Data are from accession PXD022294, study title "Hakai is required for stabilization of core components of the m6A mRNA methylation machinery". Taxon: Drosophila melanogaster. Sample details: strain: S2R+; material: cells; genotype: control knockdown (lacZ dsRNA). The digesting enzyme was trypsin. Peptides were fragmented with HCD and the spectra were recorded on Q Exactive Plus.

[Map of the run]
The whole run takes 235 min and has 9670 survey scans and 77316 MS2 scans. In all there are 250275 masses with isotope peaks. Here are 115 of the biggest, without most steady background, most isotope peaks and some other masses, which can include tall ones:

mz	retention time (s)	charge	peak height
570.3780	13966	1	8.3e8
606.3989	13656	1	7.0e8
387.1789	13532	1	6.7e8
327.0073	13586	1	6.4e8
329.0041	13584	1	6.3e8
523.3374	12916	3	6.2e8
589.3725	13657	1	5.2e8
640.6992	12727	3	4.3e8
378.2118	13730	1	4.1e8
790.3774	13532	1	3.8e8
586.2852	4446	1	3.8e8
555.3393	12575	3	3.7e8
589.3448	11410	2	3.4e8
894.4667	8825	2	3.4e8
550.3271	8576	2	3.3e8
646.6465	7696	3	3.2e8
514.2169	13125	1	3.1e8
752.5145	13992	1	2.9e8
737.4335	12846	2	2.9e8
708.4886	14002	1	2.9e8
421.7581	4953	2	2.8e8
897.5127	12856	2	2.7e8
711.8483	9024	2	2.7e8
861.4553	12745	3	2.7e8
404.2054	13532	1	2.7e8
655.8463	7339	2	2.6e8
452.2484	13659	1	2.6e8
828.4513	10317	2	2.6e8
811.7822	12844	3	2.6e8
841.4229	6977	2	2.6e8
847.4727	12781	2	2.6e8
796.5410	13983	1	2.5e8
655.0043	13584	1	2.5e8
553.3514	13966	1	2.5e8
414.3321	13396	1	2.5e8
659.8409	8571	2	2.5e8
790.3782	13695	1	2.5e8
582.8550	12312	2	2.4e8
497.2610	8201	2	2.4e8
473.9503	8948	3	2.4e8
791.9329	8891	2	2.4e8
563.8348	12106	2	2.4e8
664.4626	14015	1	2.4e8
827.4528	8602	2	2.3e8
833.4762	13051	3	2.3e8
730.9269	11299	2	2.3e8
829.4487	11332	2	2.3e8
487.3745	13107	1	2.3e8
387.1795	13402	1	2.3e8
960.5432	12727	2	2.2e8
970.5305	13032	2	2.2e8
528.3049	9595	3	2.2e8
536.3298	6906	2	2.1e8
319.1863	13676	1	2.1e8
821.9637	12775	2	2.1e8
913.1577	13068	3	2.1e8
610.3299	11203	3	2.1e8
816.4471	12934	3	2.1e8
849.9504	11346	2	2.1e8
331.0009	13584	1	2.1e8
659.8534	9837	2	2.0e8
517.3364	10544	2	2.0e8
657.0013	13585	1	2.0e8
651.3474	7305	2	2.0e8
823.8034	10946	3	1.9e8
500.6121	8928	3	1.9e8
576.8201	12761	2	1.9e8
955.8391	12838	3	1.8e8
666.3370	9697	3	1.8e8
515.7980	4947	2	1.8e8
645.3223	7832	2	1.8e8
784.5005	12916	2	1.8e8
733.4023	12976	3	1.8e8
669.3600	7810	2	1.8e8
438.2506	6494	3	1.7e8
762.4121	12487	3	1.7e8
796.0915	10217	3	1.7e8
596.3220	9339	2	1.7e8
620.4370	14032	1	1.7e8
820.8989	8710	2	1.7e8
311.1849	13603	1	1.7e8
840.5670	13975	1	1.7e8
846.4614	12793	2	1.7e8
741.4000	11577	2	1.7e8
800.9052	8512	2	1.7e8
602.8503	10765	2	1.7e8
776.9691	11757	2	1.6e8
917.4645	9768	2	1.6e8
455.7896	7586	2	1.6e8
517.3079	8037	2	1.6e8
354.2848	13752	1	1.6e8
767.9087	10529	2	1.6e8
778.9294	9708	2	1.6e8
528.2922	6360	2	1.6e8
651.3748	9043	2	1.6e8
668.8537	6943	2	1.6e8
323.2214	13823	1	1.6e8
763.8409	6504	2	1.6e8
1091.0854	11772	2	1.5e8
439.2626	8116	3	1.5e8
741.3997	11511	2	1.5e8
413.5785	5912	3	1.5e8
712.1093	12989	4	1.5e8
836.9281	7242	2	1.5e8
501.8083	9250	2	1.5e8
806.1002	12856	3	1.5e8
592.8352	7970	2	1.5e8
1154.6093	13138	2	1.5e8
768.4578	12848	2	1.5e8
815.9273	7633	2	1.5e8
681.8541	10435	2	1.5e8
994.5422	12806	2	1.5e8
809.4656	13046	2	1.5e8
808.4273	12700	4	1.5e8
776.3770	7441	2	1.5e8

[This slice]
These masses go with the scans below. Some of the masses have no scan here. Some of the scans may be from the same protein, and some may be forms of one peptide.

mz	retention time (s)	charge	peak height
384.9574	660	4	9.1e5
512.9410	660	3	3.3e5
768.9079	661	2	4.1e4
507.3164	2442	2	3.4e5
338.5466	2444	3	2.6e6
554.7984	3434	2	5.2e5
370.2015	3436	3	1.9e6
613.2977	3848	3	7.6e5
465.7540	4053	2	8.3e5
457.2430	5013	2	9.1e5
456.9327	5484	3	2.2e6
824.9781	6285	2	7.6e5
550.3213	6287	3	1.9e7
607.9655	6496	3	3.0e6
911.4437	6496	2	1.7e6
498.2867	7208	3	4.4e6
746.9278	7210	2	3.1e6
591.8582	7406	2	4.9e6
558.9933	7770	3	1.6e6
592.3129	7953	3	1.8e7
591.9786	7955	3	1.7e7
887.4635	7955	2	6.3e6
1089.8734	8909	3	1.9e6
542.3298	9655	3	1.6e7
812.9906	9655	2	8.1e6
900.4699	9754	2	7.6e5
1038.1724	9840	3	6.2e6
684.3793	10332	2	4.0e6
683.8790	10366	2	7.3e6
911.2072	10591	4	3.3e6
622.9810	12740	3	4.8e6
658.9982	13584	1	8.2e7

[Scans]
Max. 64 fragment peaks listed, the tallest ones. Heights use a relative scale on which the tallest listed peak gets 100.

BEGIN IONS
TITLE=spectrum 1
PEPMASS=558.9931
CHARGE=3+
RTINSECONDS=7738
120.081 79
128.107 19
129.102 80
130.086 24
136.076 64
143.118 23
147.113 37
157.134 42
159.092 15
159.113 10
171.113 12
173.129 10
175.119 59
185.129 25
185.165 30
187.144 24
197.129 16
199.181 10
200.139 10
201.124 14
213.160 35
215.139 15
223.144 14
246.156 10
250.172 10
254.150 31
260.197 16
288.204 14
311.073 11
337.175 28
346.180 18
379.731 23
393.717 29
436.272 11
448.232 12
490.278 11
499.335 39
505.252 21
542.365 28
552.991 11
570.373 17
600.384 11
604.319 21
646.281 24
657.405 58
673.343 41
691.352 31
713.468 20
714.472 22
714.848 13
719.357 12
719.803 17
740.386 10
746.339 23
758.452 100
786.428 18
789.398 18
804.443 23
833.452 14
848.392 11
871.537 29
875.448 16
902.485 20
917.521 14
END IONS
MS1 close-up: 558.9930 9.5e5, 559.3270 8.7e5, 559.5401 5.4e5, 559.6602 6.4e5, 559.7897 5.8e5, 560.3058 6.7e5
Peptide call: [Delta:H(2)C(2)]-HANVGVSLLTSAPVKR - 0.35; or something else - 0.65
Fragment matches:
  758.452 y7
  175.119 y1
  657.405 y6
  673.343 b7-H2O
  499.335 y4
  691.352 b7
  393.717 b8-H2O^2+
  871.537 y8
  337.175 b7-H2O^2+
  379.731 y7^2+
  804.443 b8
  505.252 b5
  604.319 b6
  786.428 b8-H2O
  346.180 b7^2+
  570.373 y5
  917.521 b9
  448.232 b4
  436.272 y8^2+
  552.991 prec-H2O^3+
  250.172 y4^2+

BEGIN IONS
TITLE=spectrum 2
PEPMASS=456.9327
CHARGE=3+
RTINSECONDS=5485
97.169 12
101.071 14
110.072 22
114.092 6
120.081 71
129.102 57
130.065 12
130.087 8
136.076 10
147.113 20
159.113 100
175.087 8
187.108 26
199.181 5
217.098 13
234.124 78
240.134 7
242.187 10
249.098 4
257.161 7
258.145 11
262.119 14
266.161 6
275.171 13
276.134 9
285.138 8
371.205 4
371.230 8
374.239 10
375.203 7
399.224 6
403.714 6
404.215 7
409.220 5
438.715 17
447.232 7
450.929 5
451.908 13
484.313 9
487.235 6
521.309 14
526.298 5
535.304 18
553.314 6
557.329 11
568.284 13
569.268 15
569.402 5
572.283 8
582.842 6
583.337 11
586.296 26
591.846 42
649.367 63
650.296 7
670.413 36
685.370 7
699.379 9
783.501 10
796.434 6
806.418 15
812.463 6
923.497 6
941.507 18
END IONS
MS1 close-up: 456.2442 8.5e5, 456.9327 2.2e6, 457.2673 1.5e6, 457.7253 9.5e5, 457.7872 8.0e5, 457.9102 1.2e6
Peptide call: SVIKELIQSSHK - 0.99
Fragment matches:
  159.113 a2
  129.102 y1-H2O
  591.846 y10^2+
  670.413 b6
  187.108 b2
  586.296 y5
  110.072 immonium H
  147.113 y1
  941.507 y8
  535.304 y9^2+
  569.268 y5-NH3
  101.071 immonium Q
  568.284 y5-H2O
  258.145 int KE
  583.337 y10-NH3^2+
  557.329 b5
  783.501 b7
  242.187 int IK
  484.313 int IKEL
  699.379 y6
  371.230 int IKE
  285.138 y5-NH3^2+
  130.087 y1-NH3
  240.134 int KE-H2O
  582.842 y10-H2O^2+
  812.463 y7
  266.161 y2-H2O
  923.497 y8-H2O
  526.298 y9-H2O^2+
  450.929 prec-H2O^3+
  371.205 y3
Probably mixed in: NFGAFVQK, 2+, precursor 455.74. Ions: b2 262.119, y2 275.171, y3 374.239, y4 521.309, y6 649.367, y7 796.434

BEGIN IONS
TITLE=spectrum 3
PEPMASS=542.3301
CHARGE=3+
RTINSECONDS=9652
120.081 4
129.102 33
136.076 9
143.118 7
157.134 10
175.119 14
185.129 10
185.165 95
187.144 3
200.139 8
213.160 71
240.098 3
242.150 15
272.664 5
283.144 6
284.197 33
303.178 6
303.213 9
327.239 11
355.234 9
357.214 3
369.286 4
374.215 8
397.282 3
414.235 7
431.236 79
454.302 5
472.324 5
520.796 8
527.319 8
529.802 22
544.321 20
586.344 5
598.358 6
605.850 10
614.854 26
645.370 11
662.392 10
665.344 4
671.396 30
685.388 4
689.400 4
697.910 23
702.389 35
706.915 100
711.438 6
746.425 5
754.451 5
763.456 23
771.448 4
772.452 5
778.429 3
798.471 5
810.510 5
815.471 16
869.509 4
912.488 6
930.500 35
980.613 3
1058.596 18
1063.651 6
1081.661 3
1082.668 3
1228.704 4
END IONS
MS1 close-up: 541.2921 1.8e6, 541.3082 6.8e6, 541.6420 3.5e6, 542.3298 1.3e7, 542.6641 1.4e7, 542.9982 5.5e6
Peptide call: VLALGIKDLGTLGAQR - 0.99
Fragment matches:
  706.915 y14^2+
  185.165 a2
  431.236 y4
  213.160 b2
  930.500 y9
  702.389 y7
  284.197 b3
  671.396 y13^2+
  614.854 y12^2+
  697.910 y14-H2O^2+
  763.456 y15^2+
  529.802 y10^2+
  544.321 y5
  1058.596 y10
  815.471 y8
  242.150 int ALG
  175.119 y1
  645.370 y6
  185.129 int LA
  157.134 int LA-CO
  662.392 y13-H2O^2+
  605.850 y12-H2O^2+
  355.234 int LALG
  374.215 y3
  520.796 y10-H2O^2+
  414.235 int GIKD
  1063.651 b11-H2O
  912.488 y9-H2O
  303.178 y2
  754.451 y15-H2O^2+
  810.510 b8
  586.344 y11^2+
  272.664 y5^2+
  454.302 b5
  369.286 a4
  1228.704 y12
  1082.668 b11 13C
  397.282 b4
  357.214 int IKD
  980.613 b10
  1081.661 b11

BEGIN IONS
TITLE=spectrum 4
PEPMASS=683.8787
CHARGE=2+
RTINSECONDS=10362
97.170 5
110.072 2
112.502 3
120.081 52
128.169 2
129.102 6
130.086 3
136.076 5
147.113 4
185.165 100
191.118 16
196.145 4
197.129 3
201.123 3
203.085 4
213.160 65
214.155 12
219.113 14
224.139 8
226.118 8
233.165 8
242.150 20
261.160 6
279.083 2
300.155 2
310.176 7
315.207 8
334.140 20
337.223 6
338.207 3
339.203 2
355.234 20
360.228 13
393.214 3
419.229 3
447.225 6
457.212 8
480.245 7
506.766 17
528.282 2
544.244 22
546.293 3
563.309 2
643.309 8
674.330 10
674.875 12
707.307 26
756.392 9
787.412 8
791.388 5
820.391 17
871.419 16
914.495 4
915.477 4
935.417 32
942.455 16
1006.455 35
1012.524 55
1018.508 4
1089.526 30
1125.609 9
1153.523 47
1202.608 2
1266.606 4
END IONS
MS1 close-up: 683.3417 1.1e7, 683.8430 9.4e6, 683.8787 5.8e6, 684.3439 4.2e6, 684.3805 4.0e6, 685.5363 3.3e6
Peptide call: QLLPQITVC[Nethylmaleimide]AR - 0.99
Fragment matches:
  1012.524 y8
  242.150 b2
  355.234 b3
  506.766 y8^2+
  214.155 a2
  674.875 prec-H2O^2+
  674.330 y5
  1125.609 y9
  787.412 y6
  224.139 b2-H2O
  337.223 b3-H2O
  915.477 y7
  338.207 b3-NH3
  563.309 y9^2+
  339.203 int LPQ
Probably mixed in: VLFADLYSM[Oxidation]YK, 2+, precursor 683.34. Ions: y1 147.113, b2 213.160, y2 310.176, b3 360.228, y3 457.212, y4 544.244, b5 546.293, y5 707.307, y6 820.391, y7 935.417, y8 1006.455, y9 1153.523, y10 1266.606

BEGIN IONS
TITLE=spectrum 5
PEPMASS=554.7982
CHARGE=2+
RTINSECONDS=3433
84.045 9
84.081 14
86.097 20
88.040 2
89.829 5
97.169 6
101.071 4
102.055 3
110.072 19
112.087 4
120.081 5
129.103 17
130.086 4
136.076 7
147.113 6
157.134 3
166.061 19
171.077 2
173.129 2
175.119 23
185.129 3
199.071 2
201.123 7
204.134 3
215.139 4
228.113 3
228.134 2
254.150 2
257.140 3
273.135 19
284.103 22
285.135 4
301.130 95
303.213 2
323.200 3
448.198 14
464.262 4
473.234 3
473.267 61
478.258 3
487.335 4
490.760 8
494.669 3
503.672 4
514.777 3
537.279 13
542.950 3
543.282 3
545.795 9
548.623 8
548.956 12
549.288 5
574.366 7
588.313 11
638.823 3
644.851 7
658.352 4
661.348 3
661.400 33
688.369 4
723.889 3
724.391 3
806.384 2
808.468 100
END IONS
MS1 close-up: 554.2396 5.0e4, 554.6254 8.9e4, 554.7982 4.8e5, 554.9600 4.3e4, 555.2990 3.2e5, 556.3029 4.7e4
Peptide call: YHFSSALKR - 0.99
Fragment matches:
  808.468 y7
  301.130 b2
  473.267 y8^2+
  661.400 y6
  175.119 y1
  86.097 immonium L/I
  273.135 a2
  110.072 immonium H
  448.198 b3
  84.081 immonium K-NH3
  545.795 prec-H2O^2+
  574.366 y5
  136.076 immonium Y
  120.081 immonium F
  285.135 int HF
  464.262 y8-H2O^2+
  112.087 immonium R-NH3
  487.335 y4
  257.140 int HF-CO
  157.134 int AL-CO
  185.129 int AL
  806.384 b7
  303.213 y2

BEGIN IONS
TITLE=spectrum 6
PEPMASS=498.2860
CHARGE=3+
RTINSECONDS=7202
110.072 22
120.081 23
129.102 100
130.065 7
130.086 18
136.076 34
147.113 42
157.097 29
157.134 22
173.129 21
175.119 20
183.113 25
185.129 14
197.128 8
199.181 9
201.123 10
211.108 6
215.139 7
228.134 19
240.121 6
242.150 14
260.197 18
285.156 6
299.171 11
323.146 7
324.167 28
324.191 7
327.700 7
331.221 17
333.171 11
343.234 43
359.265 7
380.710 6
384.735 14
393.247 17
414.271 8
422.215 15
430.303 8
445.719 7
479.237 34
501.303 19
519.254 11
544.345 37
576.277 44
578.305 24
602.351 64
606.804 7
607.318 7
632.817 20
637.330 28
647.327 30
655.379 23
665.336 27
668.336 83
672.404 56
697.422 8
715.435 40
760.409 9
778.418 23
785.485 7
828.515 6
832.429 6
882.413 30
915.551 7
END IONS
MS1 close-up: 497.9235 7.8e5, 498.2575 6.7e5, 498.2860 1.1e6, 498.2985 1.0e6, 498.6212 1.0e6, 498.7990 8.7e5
Peptide call: HANVGVSLLTSAPVK - 0.99
Fragment matches:
  129.102 y1-H2O
  602.351 y6
  343.234 y3
  147.113 y1
  715.435 y7
  479.237 b5
  647.327 b7-H2O
  324.167 b7-H2O^2+
  665.336 b7
  578.305 b6
  778.418 b8
  110.072 immonium H
  501.303 y5
  130.086 y1-NH3
  422.215 b4
  242.150 y5-H2O^2+
  333.171 b7^2+
  760.409 b8-H2O
  414.271 y4
  697.422 y7-H2O
  323.146 b3
  915.551 y9
  240.121 b5^2+
  828.515 y8
  380.710 b8-H2O^2+
  285.156 int ANV

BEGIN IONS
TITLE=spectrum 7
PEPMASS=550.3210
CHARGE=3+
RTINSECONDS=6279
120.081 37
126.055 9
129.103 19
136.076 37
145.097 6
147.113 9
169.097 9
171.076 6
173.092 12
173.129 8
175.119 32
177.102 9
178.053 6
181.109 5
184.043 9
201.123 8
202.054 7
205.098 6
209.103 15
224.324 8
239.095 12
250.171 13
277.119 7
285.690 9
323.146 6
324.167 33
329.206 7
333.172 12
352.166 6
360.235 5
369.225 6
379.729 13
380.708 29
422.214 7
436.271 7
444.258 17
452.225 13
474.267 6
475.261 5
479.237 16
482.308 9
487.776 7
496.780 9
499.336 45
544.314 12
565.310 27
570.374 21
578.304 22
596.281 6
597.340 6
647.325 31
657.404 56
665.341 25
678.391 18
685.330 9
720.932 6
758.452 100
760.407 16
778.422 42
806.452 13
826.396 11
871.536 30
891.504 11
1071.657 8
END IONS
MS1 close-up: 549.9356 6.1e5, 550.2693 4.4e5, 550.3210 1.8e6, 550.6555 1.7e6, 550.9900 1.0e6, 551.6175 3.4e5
Against scan 6, the neutral mass is about 156.11 Da heavier. Shared peaks include that scan's b3, b4, b5, b6, b7, b7^2+ and b8. Moved by the same mass: scan 6's y3 to 499.336 (y4 here), y4 to 570.374 (y5 here), y5 to 657.404 (y6 here), y6 to 758.452 (y7 here), y7 to 871.536 (y8 here).
Peptide call: HANVGVSLLTSAPVKR - 0.99
Fragment matches:
  758.452 y7
  657.404 y6
  499.336 y4
  778.422 b8
  324.167 b7-H2O^2+
  175.119 y1
  647.325 b7-H2O
  871.536 y8
  380.708 b8-H2O^2+
  665.341 b7
  578.304 b6
  570.374 y5
  760.407 b8-H2O
  479.237 b5
  209.103 b2
  379.729 y7^2+
  250.171 y4^2+
  544.314 prec-H2O^3+
  333.172 b7^2+
  891.504 b9
  169.097 int AP
  482.308 y4-NH3
  496.780 b10^2+
  285.690 y5^2+
  1071.657 y10
  201.123 int SL
  173.129 int SL-CO
  329.206 y6^2+
  436.271 y8^2+
  422.214 b4
  487.776 b10-H2O^2+
  323.146 b3
  720.932 y14^2+
  181.109 a2

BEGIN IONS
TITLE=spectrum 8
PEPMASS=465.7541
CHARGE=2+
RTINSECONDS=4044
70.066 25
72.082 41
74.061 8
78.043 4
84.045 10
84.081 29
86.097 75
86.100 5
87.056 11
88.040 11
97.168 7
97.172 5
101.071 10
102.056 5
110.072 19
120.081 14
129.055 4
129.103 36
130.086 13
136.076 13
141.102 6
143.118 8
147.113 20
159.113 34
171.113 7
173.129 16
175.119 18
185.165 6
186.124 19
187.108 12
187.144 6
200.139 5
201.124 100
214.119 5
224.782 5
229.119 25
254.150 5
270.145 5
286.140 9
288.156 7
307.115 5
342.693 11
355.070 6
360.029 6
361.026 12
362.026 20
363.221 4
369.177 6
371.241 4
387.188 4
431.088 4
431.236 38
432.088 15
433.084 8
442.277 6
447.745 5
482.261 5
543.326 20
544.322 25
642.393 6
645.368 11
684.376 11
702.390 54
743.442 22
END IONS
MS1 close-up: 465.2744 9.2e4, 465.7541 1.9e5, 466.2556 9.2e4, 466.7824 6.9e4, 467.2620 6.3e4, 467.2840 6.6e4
Compared with scan 3, this peptide measures about 694.47 Da lighter. The peaks in common include scan 3's y1, y4, y5, y6 and y7. Moved by the same mass: that scan's b10 to 286.140 (b3 here), b11 to 387.188 (b4 here).
Peptide call: DLGTLGAQR - 0.99
Fragment matches:
  201.124 a2
  86.097 immonium L/I
  702.390 y7
  431.236 y4
  229.119 b2
  544.322 y5
  175.119 y1
  88.040 a1
  684.376 y7-H2O
  645.368 y6
  342.693 y7-H2O^2+
  101.071 immonium Q
  84.045 immonium Q-NH3
  286.140 b3
  143.118 int LG-CO
  74.061 immonium T
  171.113 int LG
  369.177 b4-H2O
  482.261 b5-H2O
  387.188 b4
Probably mixed in: SVTVTAPVR, 2+, precursor 465.28. Ions: b2 187.108, b3 288.156, y3 371.241, y4 442.277, y5 543.326, y6 642.393, y7 743.442

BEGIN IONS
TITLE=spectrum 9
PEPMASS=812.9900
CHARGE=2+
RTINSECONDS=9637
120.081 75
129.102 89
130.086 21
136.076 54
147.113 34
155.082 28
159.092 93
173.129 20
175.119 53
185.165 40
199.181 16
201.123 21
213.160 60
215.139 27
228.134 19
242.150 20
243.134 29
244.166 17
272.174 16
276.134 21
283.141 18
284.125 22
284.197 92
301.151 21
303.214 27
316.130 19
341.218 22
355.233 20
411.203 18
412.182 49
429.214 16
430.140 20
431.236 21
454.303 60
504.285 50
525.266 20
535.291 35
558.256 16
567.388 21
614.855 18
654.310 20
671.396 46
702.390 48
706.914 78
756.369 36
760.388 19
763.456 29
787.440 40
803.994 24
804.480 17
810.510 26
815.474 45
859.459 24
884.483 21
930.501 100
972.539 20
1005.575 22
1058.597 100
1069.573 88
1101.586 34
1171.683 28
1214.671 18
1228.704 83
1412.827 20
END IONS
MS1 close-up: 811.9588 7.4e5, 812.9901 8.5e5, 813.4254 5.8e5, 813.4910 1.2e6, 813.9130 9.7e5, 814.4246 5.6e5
Same neutral mass as scan 3, at another charge and at about the same time. Recurring here: that scan's y8, y9, y10, y12, y12^2+, y13^2+, y14^2+ and y15^2+.
Peptide call: VLALGIKDLGTLGAQR - 0.99
Fragment matches:
  1058.597 y10
  930.501 y9
  284.197 b3
  1228.704 y12
  706.914 y14^2+
  454.303 b5
  213.160 b2
  175.119 y1
  702.390 y7
  671.396 y13^2+
  815.474 y8
  185.165 a2
  763.456 y15^2+
  1171.683 y11
  215.139 int TL
  810.510 b8
  803.994 prec-H2O^2+
  567.388 b6
  431.236 y4
  242.150 int ALG
  355.233 int LALG
  1412.827 y14
  614.855 y12^2+
  804.480 prec-NH3^2+

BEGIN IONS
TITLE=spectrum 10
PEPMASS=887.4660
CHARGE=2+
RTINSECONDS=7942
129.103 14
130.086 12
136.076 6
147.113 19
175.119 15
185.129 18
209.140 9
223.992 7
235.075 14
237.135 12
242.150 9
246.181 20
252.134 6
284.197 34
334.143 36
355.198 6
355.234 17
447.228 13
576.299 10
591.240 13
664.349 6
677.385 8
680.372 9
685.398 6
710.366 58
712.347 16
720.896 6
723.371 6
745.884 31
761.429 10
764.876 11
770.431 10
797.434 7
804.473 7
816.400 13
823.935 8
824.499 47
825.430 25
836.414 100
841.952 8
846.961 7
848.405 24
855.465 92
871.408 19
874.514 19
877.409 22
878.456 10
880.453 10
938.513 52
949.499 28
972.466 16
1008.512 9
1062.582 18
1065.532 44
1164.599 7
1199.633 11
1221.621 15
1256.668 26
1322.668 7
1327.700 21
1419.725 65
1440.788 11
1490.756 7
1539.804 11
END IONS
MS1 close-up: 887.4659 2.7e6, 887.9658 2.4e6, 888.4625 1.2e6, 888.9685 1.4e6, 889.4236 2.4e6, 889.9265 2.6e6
Peptide call: M[Oxidation]SVLAGHLIPYSNEVK - 0.99
Fragment matches:
  836.414 y7
  855.465 prec-CH4SO^2+
  938.513 b9
  334.143 b3
  284.197 int VLA
  949.499 y8
  1256.668 y11
  825.430 b8
  1327.700 y12
  246.181 y2
  874.514 b9-CH4SO
  147.113 y1
  1062.582 y9
  712.347 b7
  129.103 y1-H2O
  235.075 b2
  591.240 int PYSNE
  447.228 b4
  130.086 y1-NH3
  1199.633 y10
  764.876 b14^2+
  1440.788 y13
  761.429 y14-H2O^2+
  770.431 y14^2+
  878.456 prec-H2O^2+
  576.299 y5
  242.150 int LAG
  797.434 a8
  720.896 y13^2+
  136.076 immonium Y
  664.349 y12^2+

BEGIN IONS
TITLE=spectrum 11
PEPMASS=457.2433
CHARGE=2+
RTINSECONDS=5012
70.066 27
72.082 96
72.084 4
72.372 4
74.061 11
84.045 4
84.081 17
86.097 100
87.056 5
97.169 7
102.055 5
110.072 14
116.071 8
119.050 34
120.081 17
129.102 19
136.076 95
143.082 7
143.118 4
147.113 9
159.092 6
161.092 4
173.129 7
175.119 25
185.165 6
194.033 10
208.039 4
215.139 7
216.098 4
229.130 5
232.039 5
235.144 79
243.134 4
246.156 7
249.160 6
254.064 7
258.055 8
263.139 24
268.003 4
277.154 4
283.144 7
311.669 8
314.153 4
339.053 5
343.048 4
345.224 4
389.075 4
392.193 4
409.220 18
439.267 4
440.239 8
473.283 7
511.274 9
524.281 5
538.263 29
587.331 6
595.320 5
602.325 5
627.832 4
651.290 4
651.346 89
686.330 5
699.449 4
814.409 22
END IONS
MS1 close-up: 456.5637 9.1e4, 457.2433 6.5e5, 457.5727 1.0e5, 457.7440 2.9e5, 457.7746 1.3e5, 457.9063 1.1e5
Peptide call: VYLEYAR - 0.99
Fragment matches:
  86.097 immonium L/I
  72.082 immonium V
  136.076 immonium Y
  651.346 y5
  235.144 a2
  538.263 y4
  175.119 y1
  263.139 b2
  814.409 y6
  409.220 y3
  215.139 int LE-CO
  246.156 y2
  249.160 int YL-CO
  102.055 immonium E
  229.130 y2-NH3
  84.045 immonium E-H2O
  243.134 int LE
  392.193 y3-NH3
  277.154 int YL

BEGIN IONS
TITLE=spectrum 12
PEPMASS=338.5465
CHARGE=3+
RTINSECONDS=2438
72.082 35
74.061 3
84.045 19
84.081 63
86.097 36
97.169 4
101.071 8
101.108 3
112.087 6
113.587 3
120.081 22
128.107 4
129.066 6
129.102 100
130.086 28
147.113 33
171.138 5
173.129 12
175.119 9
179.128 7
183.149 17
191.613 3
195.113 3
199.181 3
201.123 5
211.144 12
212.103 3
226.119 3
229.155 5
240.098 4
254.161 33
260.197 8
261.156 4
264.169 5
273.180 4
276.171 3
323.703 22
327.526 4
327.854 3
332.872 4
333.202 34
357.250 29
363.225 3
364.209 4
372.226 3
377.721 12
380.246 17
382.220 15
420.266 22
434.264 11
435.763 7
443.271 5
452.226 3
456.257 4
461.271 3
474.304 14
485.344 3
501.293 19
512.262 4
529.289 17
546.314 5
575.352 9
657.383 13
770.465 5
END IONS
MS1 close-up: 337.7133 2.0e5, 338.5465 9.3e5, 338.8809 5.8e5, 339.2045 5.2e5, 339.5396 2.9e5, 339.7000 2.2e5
Peptide call: RPQFKPLK - 0.99
Fragment matches:
  129.102 y1-H2O
  84.081 immonium K-NH3
  86.097 immonium L/I
  147.113 y1
  254.161 b2
  357.250 y3
  130.086 y1-NH3
  120.081 immonium F
  501.293 a4
  84.045 immonium Q-NH3
  529.289 b4
  382.220 b3
  657.383 b5
  377.721 b6^2+
  434.264 b7^2+
  260.197 y2
  101.071 immonium Q
  179.128 y3^2+
  112.087 immonium R-NH3
  512.262 b4-NH3
  332.872 prec-NH3^3+
  364.209 b3-H2O
  74.061 y1^2+
  101.108 immonium K
  372.226 y6-NH3^2+
  485.344 y4
  191.613 b3^2+

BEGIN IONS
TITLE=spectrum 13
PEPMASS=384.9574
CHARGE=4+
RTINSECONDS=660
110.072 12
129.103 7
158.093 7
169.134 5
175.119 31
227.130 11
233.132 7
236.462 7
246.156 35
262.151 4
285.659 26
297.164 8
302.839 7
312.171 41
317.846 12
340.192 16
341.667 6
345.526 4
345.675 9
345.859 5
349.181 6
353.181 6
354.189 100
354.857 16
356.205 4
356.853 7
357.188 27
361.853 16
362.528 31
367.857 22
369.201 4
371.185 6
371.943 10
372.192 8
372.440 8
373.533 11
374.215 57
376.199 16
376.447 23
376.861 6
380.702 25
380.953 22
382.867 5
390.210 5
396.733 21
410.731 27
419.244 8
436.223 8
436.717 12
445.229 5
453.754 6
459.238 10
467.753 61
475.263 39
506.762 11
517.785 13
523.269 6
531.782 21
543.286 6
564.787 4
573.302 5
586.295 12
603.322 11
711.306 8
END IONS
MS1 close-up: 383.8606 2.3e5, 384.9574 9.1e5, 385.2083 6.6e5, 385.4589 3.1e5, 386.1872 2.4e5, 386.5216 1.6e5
Peptide call: RRQEHLNQTQAR - 0.99
Fragment matches:
  354.189 b5^2+
  467.753 b7^2+
  374.215 y3
  312.171 b7^3+
  475.263 y4
  246.156 y2
  175.119 y1
  410.731 b6^2+
  357.188 y3-NH3
  285.659 b4^2+
  380.702 prec-NH3^4+
  380.953 prec-NH3^4+ 13C
  531.782 b8^2+
  354.857 b8^3+
  586.295 y5-NH3
  110.072 immonium H
  603.322 y5
  459.238 b7-NH3^2+
  345.675 b5-NH3^2+
  236.462 b5^3+
  158.093 y1-NH3
  523.269 b8-NH3^2+
  573.302 b9-H2O^2+
  356.205 y3-H2O

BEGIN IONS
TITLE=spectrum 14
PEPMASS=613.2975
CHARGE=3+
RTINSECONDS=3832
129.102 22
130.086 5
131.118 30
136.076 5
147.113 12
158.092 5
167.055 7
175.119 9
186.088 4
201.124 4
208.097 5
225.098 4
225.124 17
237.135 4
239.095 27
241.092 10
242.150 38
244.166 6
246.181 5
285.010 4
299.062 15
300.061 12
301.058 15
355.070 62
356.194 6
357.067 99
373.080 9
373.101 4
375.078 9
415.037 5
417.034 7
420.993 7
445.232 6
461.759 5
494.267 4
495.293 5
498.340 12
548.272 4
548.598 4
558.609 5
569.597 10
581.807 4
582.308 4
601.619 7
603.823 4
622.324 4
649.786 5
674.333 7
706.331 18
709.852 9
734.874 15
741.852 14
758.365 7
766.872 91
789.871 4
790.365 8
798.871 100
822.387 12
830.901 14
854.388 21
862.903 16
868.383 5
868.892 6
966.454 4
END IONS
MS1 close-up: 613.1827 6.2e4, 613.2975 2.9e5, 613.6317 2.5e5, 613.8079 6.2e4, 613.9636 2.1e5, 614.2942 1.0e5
Peptide call: LQNALRDM[Oxidation]EEQTM[Oxidation]VK - 0.99
Fragment matches:
  798.871 y13^2+
  766.872 y13-CH4SO^2+
  242.150 b2
  129.102 y1-H2O
  854.388 y14-NH3^2+
  706.331 y11^2+
  225.124 b2-NH3
  862.903 y14^2+
  830.901 y14-CH4SO^2+
  741.852 y12^2+
  147.113 y1
  709.852 y12-CH4SO^2+
  790.365 y13-NH3^2+
  674.333 y11-CH4SO^2+
  356.194 b3
  246.181 y2
  649.786 y10^2+
  130.086 y1-NH3
  622.324 y5
  494.267 y4
  789.871 y13-H2O^2+

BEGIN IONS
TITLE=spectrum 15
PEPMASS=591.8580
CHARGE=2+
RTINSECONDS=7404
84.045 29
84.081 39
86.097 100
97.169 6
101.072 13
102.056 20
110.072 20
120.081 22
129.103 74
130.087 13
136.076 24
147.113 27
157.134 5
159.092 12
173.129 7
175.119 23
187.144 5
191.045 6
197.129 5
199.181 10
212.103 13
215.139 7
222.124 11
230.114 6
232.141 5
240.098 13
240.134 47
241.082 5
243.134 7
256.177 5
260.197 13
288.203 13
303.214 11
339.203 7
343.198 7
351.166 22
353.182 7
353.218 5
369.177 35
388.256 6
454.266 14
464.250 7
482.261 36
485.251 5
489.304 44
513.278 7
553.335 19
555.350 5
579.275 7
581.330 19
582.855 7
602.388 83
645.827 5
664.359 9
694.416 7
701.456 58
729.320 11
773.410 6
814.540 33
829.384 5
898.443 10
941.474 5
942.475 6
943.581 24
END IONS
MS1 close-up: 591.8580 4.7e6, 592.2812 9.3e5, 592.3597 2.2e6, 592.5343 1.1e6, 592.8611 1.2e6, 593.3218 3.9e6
Peptide call: [Gln->pyro-Glu]-QKELVITQLK - 0.99
Fragment matches:
  86.097 immonium L/I
  602.388 y5
  129.103 y1-H2O
  701.456 y6
  240.134 b2
  489.304 y4
  84.081 immonium K-NH3
  482.261 b4
  369.177 b3
  814.540 y7
  84.045 a1
  147.113 y1
  943.581 y8
  351.166 b3-H2O
  102.056 immonium E
  581.330 b5
  553.335 a5
  454.266 a4
  212.103 int TQ-H2O
  130.087 y1-NH3
  101.072 immonium Q
  260.197 y2
  222.124 b2-H2O
  215.139 int IT
  343.198 int ITQ
  464.250 b4-H2O
  694.416 b6
  582.855 prec-H2O^2+
  243.134 int EL
  388.256 y3
  230.114 int TQ
  187.144 int IT-CO
  197.129 int IT-H2O

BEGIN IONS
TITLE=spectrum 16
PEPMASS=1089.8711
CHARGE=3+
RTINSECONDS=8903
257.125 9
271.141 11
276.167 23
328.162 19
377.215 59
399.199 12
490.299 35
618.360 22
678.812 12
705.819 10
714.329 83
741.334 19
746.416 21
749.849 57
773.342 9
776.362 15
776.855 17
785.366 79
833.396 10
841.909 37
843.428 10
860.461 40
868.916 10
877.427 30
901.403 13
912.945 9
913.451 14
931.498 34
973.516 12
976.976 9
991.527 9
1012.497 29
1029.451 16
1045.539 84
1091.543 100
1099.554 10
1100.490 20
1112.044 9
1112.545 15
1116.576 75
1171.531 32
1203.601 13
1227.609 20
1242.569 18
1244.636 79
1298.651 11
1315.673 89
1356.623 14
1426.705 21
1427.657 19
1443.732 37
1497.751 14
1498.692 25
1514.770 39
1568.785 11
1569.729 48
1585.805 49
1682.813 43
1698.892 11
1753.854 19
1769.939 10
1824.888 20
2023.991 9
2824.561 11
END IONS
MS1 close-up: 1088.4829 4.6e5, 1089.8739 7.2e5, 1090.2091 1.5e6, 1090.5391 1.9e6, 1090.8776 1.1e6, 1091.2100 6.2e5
Peptide call: RTEEEQQQAAANAAAIAAQAQANANQQLTTR - 0.99
Fragment matches:
  1315.673 y12
  1045.539 y9
  714.329 b13^2+
  785.366 b15^2+
  1244.636 y11
  1116.576 y10
  377.215 y3
  749.849 b14^2+
  1585.805 y15
  1569.729 b15
  1682.813 b16
  860.461 y7
  1514.770 y14
  841.909 b16^2+
  1443.732 y13
  490.299 y4
  931.498 y8
  1171.531 b10
  877.427 b17^2+
  1012.497 b20^2+
  1498.692 b14
  276.167 y2
  618.360 y5
  746.416 y6
  1426.705 y13-NH3
  1100.490 b9
  1824.888 b18
  1227.609 y11-NH3
  1427.657 b13
  328.162 int QQA
  1753.854 b17
  741.334 b14-NH3^2+
  1242.569 b11
  776.855 b15-NH3^2+
  1029.451 b8
  1112.545 b22^2+ 13C
  776.362 b15-H2O^2+
  913.451 b18^2+ 13C
  1497.751 y14-NH3
  1356.623 b12
  901.403 b7
  399.199 int QQAA
  678.812 b12^2+
  1698.892 y16
  1568.785 y15-NH3
  271.141 int QAA
  1298.651 y12-NH3
  868.916 b17-NH3^2+
  843.428 y7-NH3
  1099.554 y10-NH3
  705.819 b13-NH3^2+
  833.396 b16-NH3^2+
  1769.939 y17
  912.945 b18^2+
  257.125 int QQ
  1112.044 b22^2+
  773.342 b6
  2023.991 b20
  976.976 b19^2+

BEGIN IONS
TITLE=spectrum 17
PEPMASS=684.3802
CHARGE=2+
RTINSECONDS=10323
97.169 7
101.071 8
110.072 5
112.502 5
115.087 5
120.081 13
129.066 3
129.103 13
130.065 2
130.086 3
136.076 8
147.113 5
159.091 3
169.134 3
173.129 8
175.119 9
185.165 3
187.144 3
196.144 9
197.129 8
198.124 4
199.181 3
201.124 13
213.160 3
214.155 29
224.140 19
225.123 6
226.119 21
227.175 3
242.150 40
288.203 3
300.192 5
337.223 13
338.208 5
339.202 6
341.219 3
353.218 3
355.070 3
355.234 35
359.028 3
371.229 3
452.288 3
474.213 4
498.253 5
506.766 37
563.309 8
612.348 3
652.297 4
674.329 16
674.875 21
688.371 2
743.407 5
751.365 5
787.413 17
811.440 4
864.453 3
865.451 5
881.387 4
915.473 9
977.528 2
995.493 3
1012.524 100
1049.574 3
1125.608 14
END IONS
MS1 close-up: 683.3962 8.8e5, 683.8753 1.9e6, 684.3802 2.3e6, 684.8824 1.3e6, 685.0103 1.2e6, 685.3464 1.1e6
Peptide call: QLLPQITVC[Nethylmaleimide]AR via the M+1 peak - 0.99
Fragment matches:
  1012.524 y8
  242.150 b2
  506.766 y8^2+
  355.234 b3
  214.155 a2
  674.875 prec-H2O^2+
  226.119 int PQ
  224.140 b2-H2O
  787.413 y6
  674.329 y5
  1125.608 y9
  337.223 b3-H2O
  201.124 int TV
  915.473 y7
  175.119 y1
  173.129 int TV-CO
  563.309 y9^2+
  101.071 a1
  225.123 b2-NH3
  339.202 int LPQ
  338.208 b3-NH3
  498.253 y8-NH3^2+
  474.213 y3
  198.124 int PQ-CO
  227.175 int LL
  995.493 y8-NH3
  452.288 b4
  199.181 int LL-CO

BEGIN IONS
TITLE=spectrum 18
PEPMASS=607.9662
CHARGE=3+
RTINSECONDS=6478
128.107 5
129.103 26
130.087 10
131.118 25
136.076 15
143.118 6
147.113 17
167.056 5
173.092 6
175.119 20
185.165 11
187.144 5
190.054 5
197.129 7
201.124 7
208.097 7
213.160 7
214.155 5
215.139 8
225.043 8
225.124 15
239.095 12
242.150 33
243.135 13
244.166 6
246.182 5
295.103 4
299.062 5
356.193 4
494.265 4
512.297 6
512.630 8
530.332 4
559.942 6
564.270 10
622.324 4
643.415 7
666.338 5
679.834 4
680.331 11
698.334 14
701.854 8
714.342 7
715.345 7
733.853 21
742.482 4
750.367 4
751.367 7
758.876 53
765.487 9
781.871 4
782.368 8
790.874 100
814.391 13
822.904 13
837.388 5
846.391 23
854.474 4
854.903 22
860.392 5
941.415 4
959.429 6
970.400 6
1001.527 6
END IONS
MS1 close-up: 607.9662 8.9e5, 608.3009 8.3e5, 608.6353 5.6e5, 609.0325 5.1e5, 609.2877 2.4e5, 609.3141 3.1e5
Against scan 14, this peptide measures about 15.99 Da lighter. Shared peaks include scan 14's b2, b3, y1, y2, y4 and y5. Moved by the same mass, divided by the ion's charge: scan 14's y11^2+ to 698.334, y12^2+ to 733.853, y13^2+ to 790.874, y14^2+ to 854.903.
Peptide call: LQNALRDMEEQTM[Oxidation]VK - 0.99
Fragment matches:
  790.874 y13^2+
  758.876 y13-CH4SO^2+
  242.150 b2
  129.103 y1-H2O
  846.391 y14-NH3^2+
  854.903 y14^2+
  733.853 y12^2+
  147.113 y1
  225.124 b2-NH3
  698.334 y11^2+
  822.904 y14-CH4SO^2+
  130.087 y1-NH3
  701.854 y12-CH4SO^2+
  782.368 y13-NH3^2+
  751.367 y6
  715.345 b12^2+
  666.338 y11-CH4SO^2+
  214.155 a2
  246.182 y2
  622.324 y5
  781.871 y13-H2O^2+
  356.193 b3
  494.265 y4

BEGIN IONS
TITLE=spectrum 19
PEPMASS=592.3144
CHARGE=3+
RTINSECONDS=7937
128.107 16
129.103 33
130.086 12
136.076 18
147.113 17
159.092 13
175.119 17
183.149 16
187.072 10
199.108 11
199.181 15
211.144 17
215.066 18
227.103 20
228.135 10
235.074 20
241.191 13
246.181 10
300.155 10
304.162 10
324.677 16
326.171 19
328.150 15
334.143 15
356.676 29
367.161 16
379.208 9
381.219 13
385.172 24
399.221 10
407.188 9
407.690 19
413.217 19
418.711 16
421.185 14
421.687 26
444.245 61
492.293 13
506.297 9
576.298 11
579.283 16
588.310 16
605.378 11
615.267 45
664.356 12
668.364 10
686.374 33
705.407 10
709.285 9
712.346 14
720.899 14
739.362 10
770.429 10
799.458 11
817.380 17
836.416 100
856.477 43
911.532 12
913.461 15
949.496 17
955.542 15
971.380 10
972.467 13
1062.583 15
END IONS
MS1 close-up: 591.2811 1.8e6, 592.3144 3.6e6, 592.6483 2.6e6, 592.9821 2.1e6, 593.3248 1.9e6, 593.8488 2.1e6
Peptide call: M[Oxidation]SVLAGHLIPYSNEVK via the M+1 peak - 0.99
Fragment matches:
  836.416 y7
  129.103 y1-H2O
  356.676 b7^2+
  235.074 b2
  413.217 b8^2+
  136.076 immonium Y
  949.496 y8
  147.113 y1
  418.711 y7^2+
  334.143 b3
  1062.583 y9
  720.899 y13^2+
  712.346 b7
  130.086 y1-NH3
  664.356 y12^2+
  576.298 y5
  246.181 y2
  770.429 y14^2+
  739.362 y6
  379.208 int LAGH

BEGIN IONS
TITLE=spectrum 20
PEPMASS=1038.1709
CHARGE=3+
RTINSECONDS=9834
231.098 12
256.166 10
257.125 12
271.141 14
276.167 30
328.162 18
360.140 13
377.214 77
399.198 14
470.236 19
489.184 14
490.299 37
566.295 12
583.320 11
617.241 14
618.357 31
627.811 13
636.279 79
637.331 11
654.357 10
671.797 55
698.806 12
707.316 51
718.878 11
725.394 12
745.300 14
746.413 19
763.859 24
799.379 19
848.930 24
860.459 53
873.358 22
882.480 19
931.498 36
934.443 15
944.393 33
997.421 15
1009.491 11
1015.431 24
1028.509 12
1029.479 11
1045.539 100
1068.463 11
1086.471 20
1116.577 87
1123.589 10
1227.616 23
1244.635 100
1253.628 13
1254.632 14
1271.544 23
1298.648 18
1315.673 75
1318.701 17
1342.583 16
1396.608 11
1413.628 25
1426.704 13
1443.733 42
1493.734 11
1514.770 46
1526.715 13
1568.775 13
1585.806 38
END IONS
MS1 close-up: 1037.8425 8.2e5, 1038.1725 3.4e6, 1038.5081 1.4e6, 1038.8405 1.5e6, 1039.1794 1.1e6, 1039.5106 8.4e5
Peptide call: TEEEQQQAAANAAAIAAQAQANANQQLTTR via the M+1 peak - 0.99
Fragment matches:
  1244.635 y11
  1045.539 y9
  1116.577 y10
  377.214 y3
  1315.673 y12
  860.459 y7
  1514.770 y14
  1443.733 y13
  1585.806 y15
  490.299 y4
  931.498 y8
  944.393 b8
  618.357 y5
  276.167 y2
  1413.628 b14
  1015.431 b9
  1271.544 b12
  1227.616 y11-NH3
  873.358 b7
  1086.471 b10
  746.413 y6
  1298.648 y12-NH3
  328.162 int QQA
  1342.583 b13
  997.421 b9-H2O
  489.184 b4
  745.300 b6
  271.141 int QAA
  617.241 b5
  399.198 int QQAA
  1568.775 y15-NH3
  1526.715 b15
  360.140 b3
  1426.704 y13-NH3
  257.125 int QQ
  1028.509 y9-NH3
  231.098 b2
  1068.463 b10-H2O
  1396.608 b14-NH3
  256.166 int AAI

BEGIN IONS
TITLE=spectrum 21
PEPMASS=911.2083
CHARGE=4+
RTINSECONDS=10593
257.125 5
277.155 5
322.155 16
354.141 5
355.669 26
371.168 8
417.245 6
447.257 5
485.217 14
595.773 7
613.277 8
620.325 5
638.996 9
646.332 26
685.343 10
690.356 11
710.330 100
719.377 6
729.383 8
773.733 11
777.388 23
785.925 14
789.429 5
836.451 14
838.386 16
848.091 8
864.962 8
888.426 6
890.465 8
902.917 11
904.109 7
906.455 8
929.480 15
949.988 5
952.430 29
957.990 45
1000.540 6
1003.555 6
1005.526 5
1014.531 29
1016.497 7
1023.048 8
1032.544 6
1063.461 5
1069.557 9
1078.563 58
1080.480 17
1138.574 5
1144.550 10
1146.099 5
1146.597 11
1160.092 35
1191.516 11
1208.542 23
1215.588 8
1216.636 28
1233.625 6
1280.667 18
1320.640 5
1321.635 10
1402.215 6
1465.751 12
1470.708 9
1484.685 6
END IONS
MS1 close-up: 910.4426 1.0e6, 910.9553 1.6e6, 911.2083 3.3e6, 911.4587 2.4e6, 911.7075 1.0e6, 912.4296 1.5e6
Peptide call: KLSHLLATHDLC[Nethylmaleimide]ITGEGLQYLQQNQPQYM[Oxidation]R via the M+2 peak - 0.99
Fragment matches:
  710.330 y5
  1078.563 b19^2+
  957.990 b17^2+
  1160.092 b20^2+
  952.430 y7
  1014.531 b18^2+
  1216.636 b21^2+
  646.332 y5-CH4SO
  355.669 y5^2+
  1208.542 y9
  1280.667 b22^2+
  1080.480 y8
  322.155 y2
  838.386 y6
  929.480 b16^2+
  836.451 b14^2+
  785.925 b13^2+
  485.217 y3
  1465.751 b25^2+
  1191.516 y9-NH3
  773.733 b20^3+
  1144.550 y9-CH4SO
  1321.635 y10
  638.996 b17^3+
  1069.557 b19-H2O^2+
  371.168 int QQN
  906.455 prec-NH3^4+
  864.962 b15^2+
  729.383 b12^2+
  613.277 y4
  1016.497 y8-CH4SO
  1484.685 y11
  719.377 b19^3+
  257.125 int QQ
  1005.526 b18-H2O^2+
  1063.461 y8-NH3
  277.155 int YL
  354.141 int THD

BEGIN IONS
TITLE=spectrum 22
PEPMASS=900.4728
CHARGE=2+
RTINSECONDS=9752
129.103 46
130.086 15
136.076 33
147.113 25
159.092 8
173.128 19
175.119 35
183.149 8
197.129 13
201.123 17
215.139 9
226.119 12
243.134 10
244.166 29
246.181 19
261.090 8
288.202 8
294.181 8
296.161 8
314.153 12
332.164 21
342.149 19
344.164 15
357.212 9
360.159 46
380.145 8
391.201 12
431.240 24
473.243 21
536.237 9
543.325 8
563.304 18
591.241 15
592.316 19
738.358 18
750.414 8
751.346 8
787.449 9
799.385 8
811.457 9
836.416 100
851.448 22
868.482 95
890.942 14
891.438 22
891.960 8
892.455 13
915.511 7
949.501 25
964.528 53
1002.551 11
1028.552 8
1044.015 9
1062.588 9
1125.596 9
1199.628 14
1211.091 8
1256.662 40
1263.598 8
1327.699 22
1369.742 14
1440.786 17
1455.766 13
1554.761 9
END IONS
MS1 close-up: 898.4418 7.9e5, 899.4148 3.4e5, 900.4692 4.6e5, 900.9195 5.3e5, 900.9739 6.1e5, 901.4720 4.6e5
Against scan 10, this peptide measures about 26.01 Da heavier. Shared peaks include scan 10's y1, y2, y7, y8, y9, y11, y12 and y13. Shifted by that mass: scan 10's b2 to 261.090, b3 to 360.159, b4 to 473.243, b7 to 738.358, b8 to 851.448.
Peptide call: [Delta:H(2)C(2)]-M[Oxidation]SVLAGHLIPYSNEVK - 0.85; or something else - 0.15
Fragment matches:
  836.416 y7
  964.528 b9
  360.159 b3
  129.103 y1-H2O
  1256.662 y11
  136.076 immonium Y
  949.501 y8
  147.113 y1
  851.448 b8
  1327.699 y12
  332.164 a3
  473.243 b4
  342.149 b3-H2O
  246.181 y2
  738.358 b7
  1440.786 y13
  591.241 int PYSNE
  130.086 y1-NH3
  892.455 prec-NH3^2+ 13C
  357.212 y3-H2O
  787.449 b8-CH4SO
  1062.588 y9
  1554.761 b14
  261.090 b2
  891.960 prec-NH3^2+
  296.161 b3-CH4SO

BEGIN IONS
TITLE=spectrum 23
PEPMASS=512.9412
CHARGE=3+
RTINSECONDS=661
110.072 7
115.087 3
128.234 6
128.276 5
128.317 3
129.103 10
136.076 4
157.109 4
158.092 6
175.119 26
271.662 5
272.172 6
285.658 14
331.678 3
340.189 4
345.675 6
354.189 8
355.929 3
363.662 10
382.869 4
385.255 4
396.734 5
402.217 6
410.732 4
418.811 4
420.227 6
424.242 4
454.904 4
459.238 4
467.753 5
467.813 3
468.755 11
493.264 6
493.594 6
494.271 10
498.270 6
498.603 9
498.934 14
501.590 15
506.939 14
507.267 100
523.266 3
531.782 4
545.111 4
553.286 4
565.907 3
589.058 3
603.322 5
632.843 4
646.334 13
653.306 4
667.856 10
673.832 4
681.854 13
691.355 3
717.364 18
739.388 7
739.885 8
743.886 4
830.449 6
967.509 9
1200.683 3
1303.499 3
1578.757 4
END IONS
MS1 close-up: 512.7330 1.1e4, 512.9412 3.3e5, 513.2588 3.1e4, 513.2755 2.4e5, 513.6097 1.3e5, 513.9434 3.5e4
The same neutral mass as scan 13, at another charge and at about the same time. The peaks in common include scan 13's b4^2+, b5^2+, b6^2+, b7^2+, b8^2+, y1 and y5.
Peptide call: RRQEHLNQTQAR - 0.99
Fragment matches:
  507.267 prec-NH3^3+
  175.119 y1
  717.364 y6
  285.658 b4^2+
  506.939 prec-H2O^3+
  646.334 b10^2+
  681.854 b11^2+
  967.509 y8
  354.189 b5^2+
  110.072 immonium H
  345.675 b5-NH3^2+
  158.092 y1-NH3
  830.449 y7
  402.217 b6-NH3^2+
  603.322 y5
  467.753 b7^2+
  410.732 b6^2+
  531.782 b8^2+
  157.109 b2^2+
  424.242 b3-NH3
  553.286 b4-NH3
  459.238 b7-NH3^2+
  523.266 b8-NH3^2+

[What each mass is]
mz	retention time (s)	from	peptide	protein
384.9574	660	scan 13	RRQEHLNQTQAR	BcDNA.GH06032 (Q9Y139)
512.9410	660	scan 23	RRQEHLNQTQAR	BcDNA.GH06032 (Q9Y139)
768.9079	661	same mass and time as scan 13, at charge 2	RRQEHLNQTQAR	BcDNA.GH06032 (Q9Y139)
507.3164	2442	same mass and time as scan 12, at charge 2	RPQFKPLK	BcDNA.GH06032 (Q9Y139)
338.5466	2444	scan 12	RPQFKPLK	BcDNA.GH06032 (Q9Y139)
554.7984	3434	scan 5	YHFSSALKR	BcDNA.GH06032 (Q9Y139)
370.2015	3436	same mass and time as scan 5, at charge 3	YHFSSALKR	BcDNA.GH06032 (Q9Y139)
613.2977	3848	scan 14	LQNALRDM[Oxidation]EEQTM[Oxidation]VK	BcDNA.GH06032 (Q9Y139)
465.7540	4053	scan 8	DLGTLGAQR	BcDNA.GH06032 (Q9Y139)
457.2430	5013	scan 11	VYLEYAR	BcDNA.GH06032 (Q9Y139)
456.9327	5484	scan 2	SVIKELIQSSHK	BcDNA.GH06032 (Q9Y139)
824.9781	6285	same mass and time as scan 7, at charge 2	HANVGVSLLTSAPVKR	BcDNA.GH06032 (Q9Y139)
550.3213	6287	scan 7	HANVGVSLLTSAPVKR	BcDNA.GH06032 (Q9Y139)
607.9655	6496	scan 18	LQNALRDMEEQTM[Oxidation]VK	BcDNA.GH06032 (Q9Y139)
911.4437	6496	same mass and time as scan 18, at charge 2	LQNALRDMEEQTM[Oxidation]VK	BcDNA.GH06032 (Q9Y139)
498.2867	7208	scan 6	HANVGVSLLTSAPVK	BcDNA.GH06032 (Q9Y139)
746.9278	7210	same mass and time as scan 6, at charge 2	HANVGVSLLTSAPVK	BcDNA.GH06032 (Q9Y139)
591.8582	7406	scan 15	[Gln->pyro-Glu]-QKELVITQLK	BcDNA.GH06032 (Q9Y139)
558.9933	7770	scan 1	[Delta:H(2)C(2)]-HANVGVSLLTSAPVKR (only a guess)	BcDNA.GH06032 (Q9Y139), if the peptide is right
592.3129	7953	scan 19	M[Oxidation]SVLAGHLIPYSNEVK via the M+1 peak	BcDNA.GH06032 (Q9Y139)
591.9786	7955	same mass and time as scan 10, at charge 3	M[Oxidation]SVLAGHLIPYSNEVK	BcDNA.GH06032 (Q9Y139)
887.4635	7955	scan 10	M[Oxidation]SVLAGHLIPYSNEVK	BcDNA.GH06032 (Q9Y139)
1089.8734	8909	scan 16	RTEEEQQQAAANAAAIAAQAQANANQQLTTR	BcDNA.GH06032 (Q9Y139)
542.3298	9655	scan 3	VLALGIKDLGTLGAQR	BcDNA.GH06032 (Q9Y139)
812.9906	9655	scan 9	VLALGIKDLGTLGAQR	BcDNA.GH06032 (Q9Y139)
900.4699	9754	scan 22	[Delta:H(2)C(2)]-M[Oxidation]SVLAGHLIPYSNEVK	BcDNA.GH06032 (Q9Y139)
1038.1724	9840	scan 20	TEEEQQQAAANAAAIAAQAQANANQQLTTR via the M+1 peak	BcDNA.GH06032 (Q9Y139)
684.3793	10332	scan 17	QLLPQITVC[Nethylmaleimide]AR via the M+1 peak	BcDNA.GH06032 (Q9Y139)
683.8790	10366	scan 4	QLLPQITVC[Nethylmaleimide]AR	BcDNA.GH06032 (Q9Y139)
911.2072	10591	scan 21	KLSHLLATHDLC[Nethylmaleimide]ITGEGLQYLQQNQPQYM[Oxidation]R via the M+2 peak	BcDNA.GH06032 (Q9Y139)
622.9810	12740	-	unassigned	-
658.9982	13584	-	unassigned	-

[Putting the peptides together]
- Scans 2, 3, 4, 5, 6, 7, 8, 9, 10, 11, 12, 13, 14, 15, 16, 17, 18, 19, 20, 21, 22 and 23: 16 peptides of BcDNA.GH06032 (BcDNA.GH06032, Q9Y139). These scans cover residues 616-623, 628-652, 678-684, 689-704, 735-746, 807-847, 852-861, 882-897, 899-929 and 935-961 of its 1225 residues. Scan 1 may belong here too.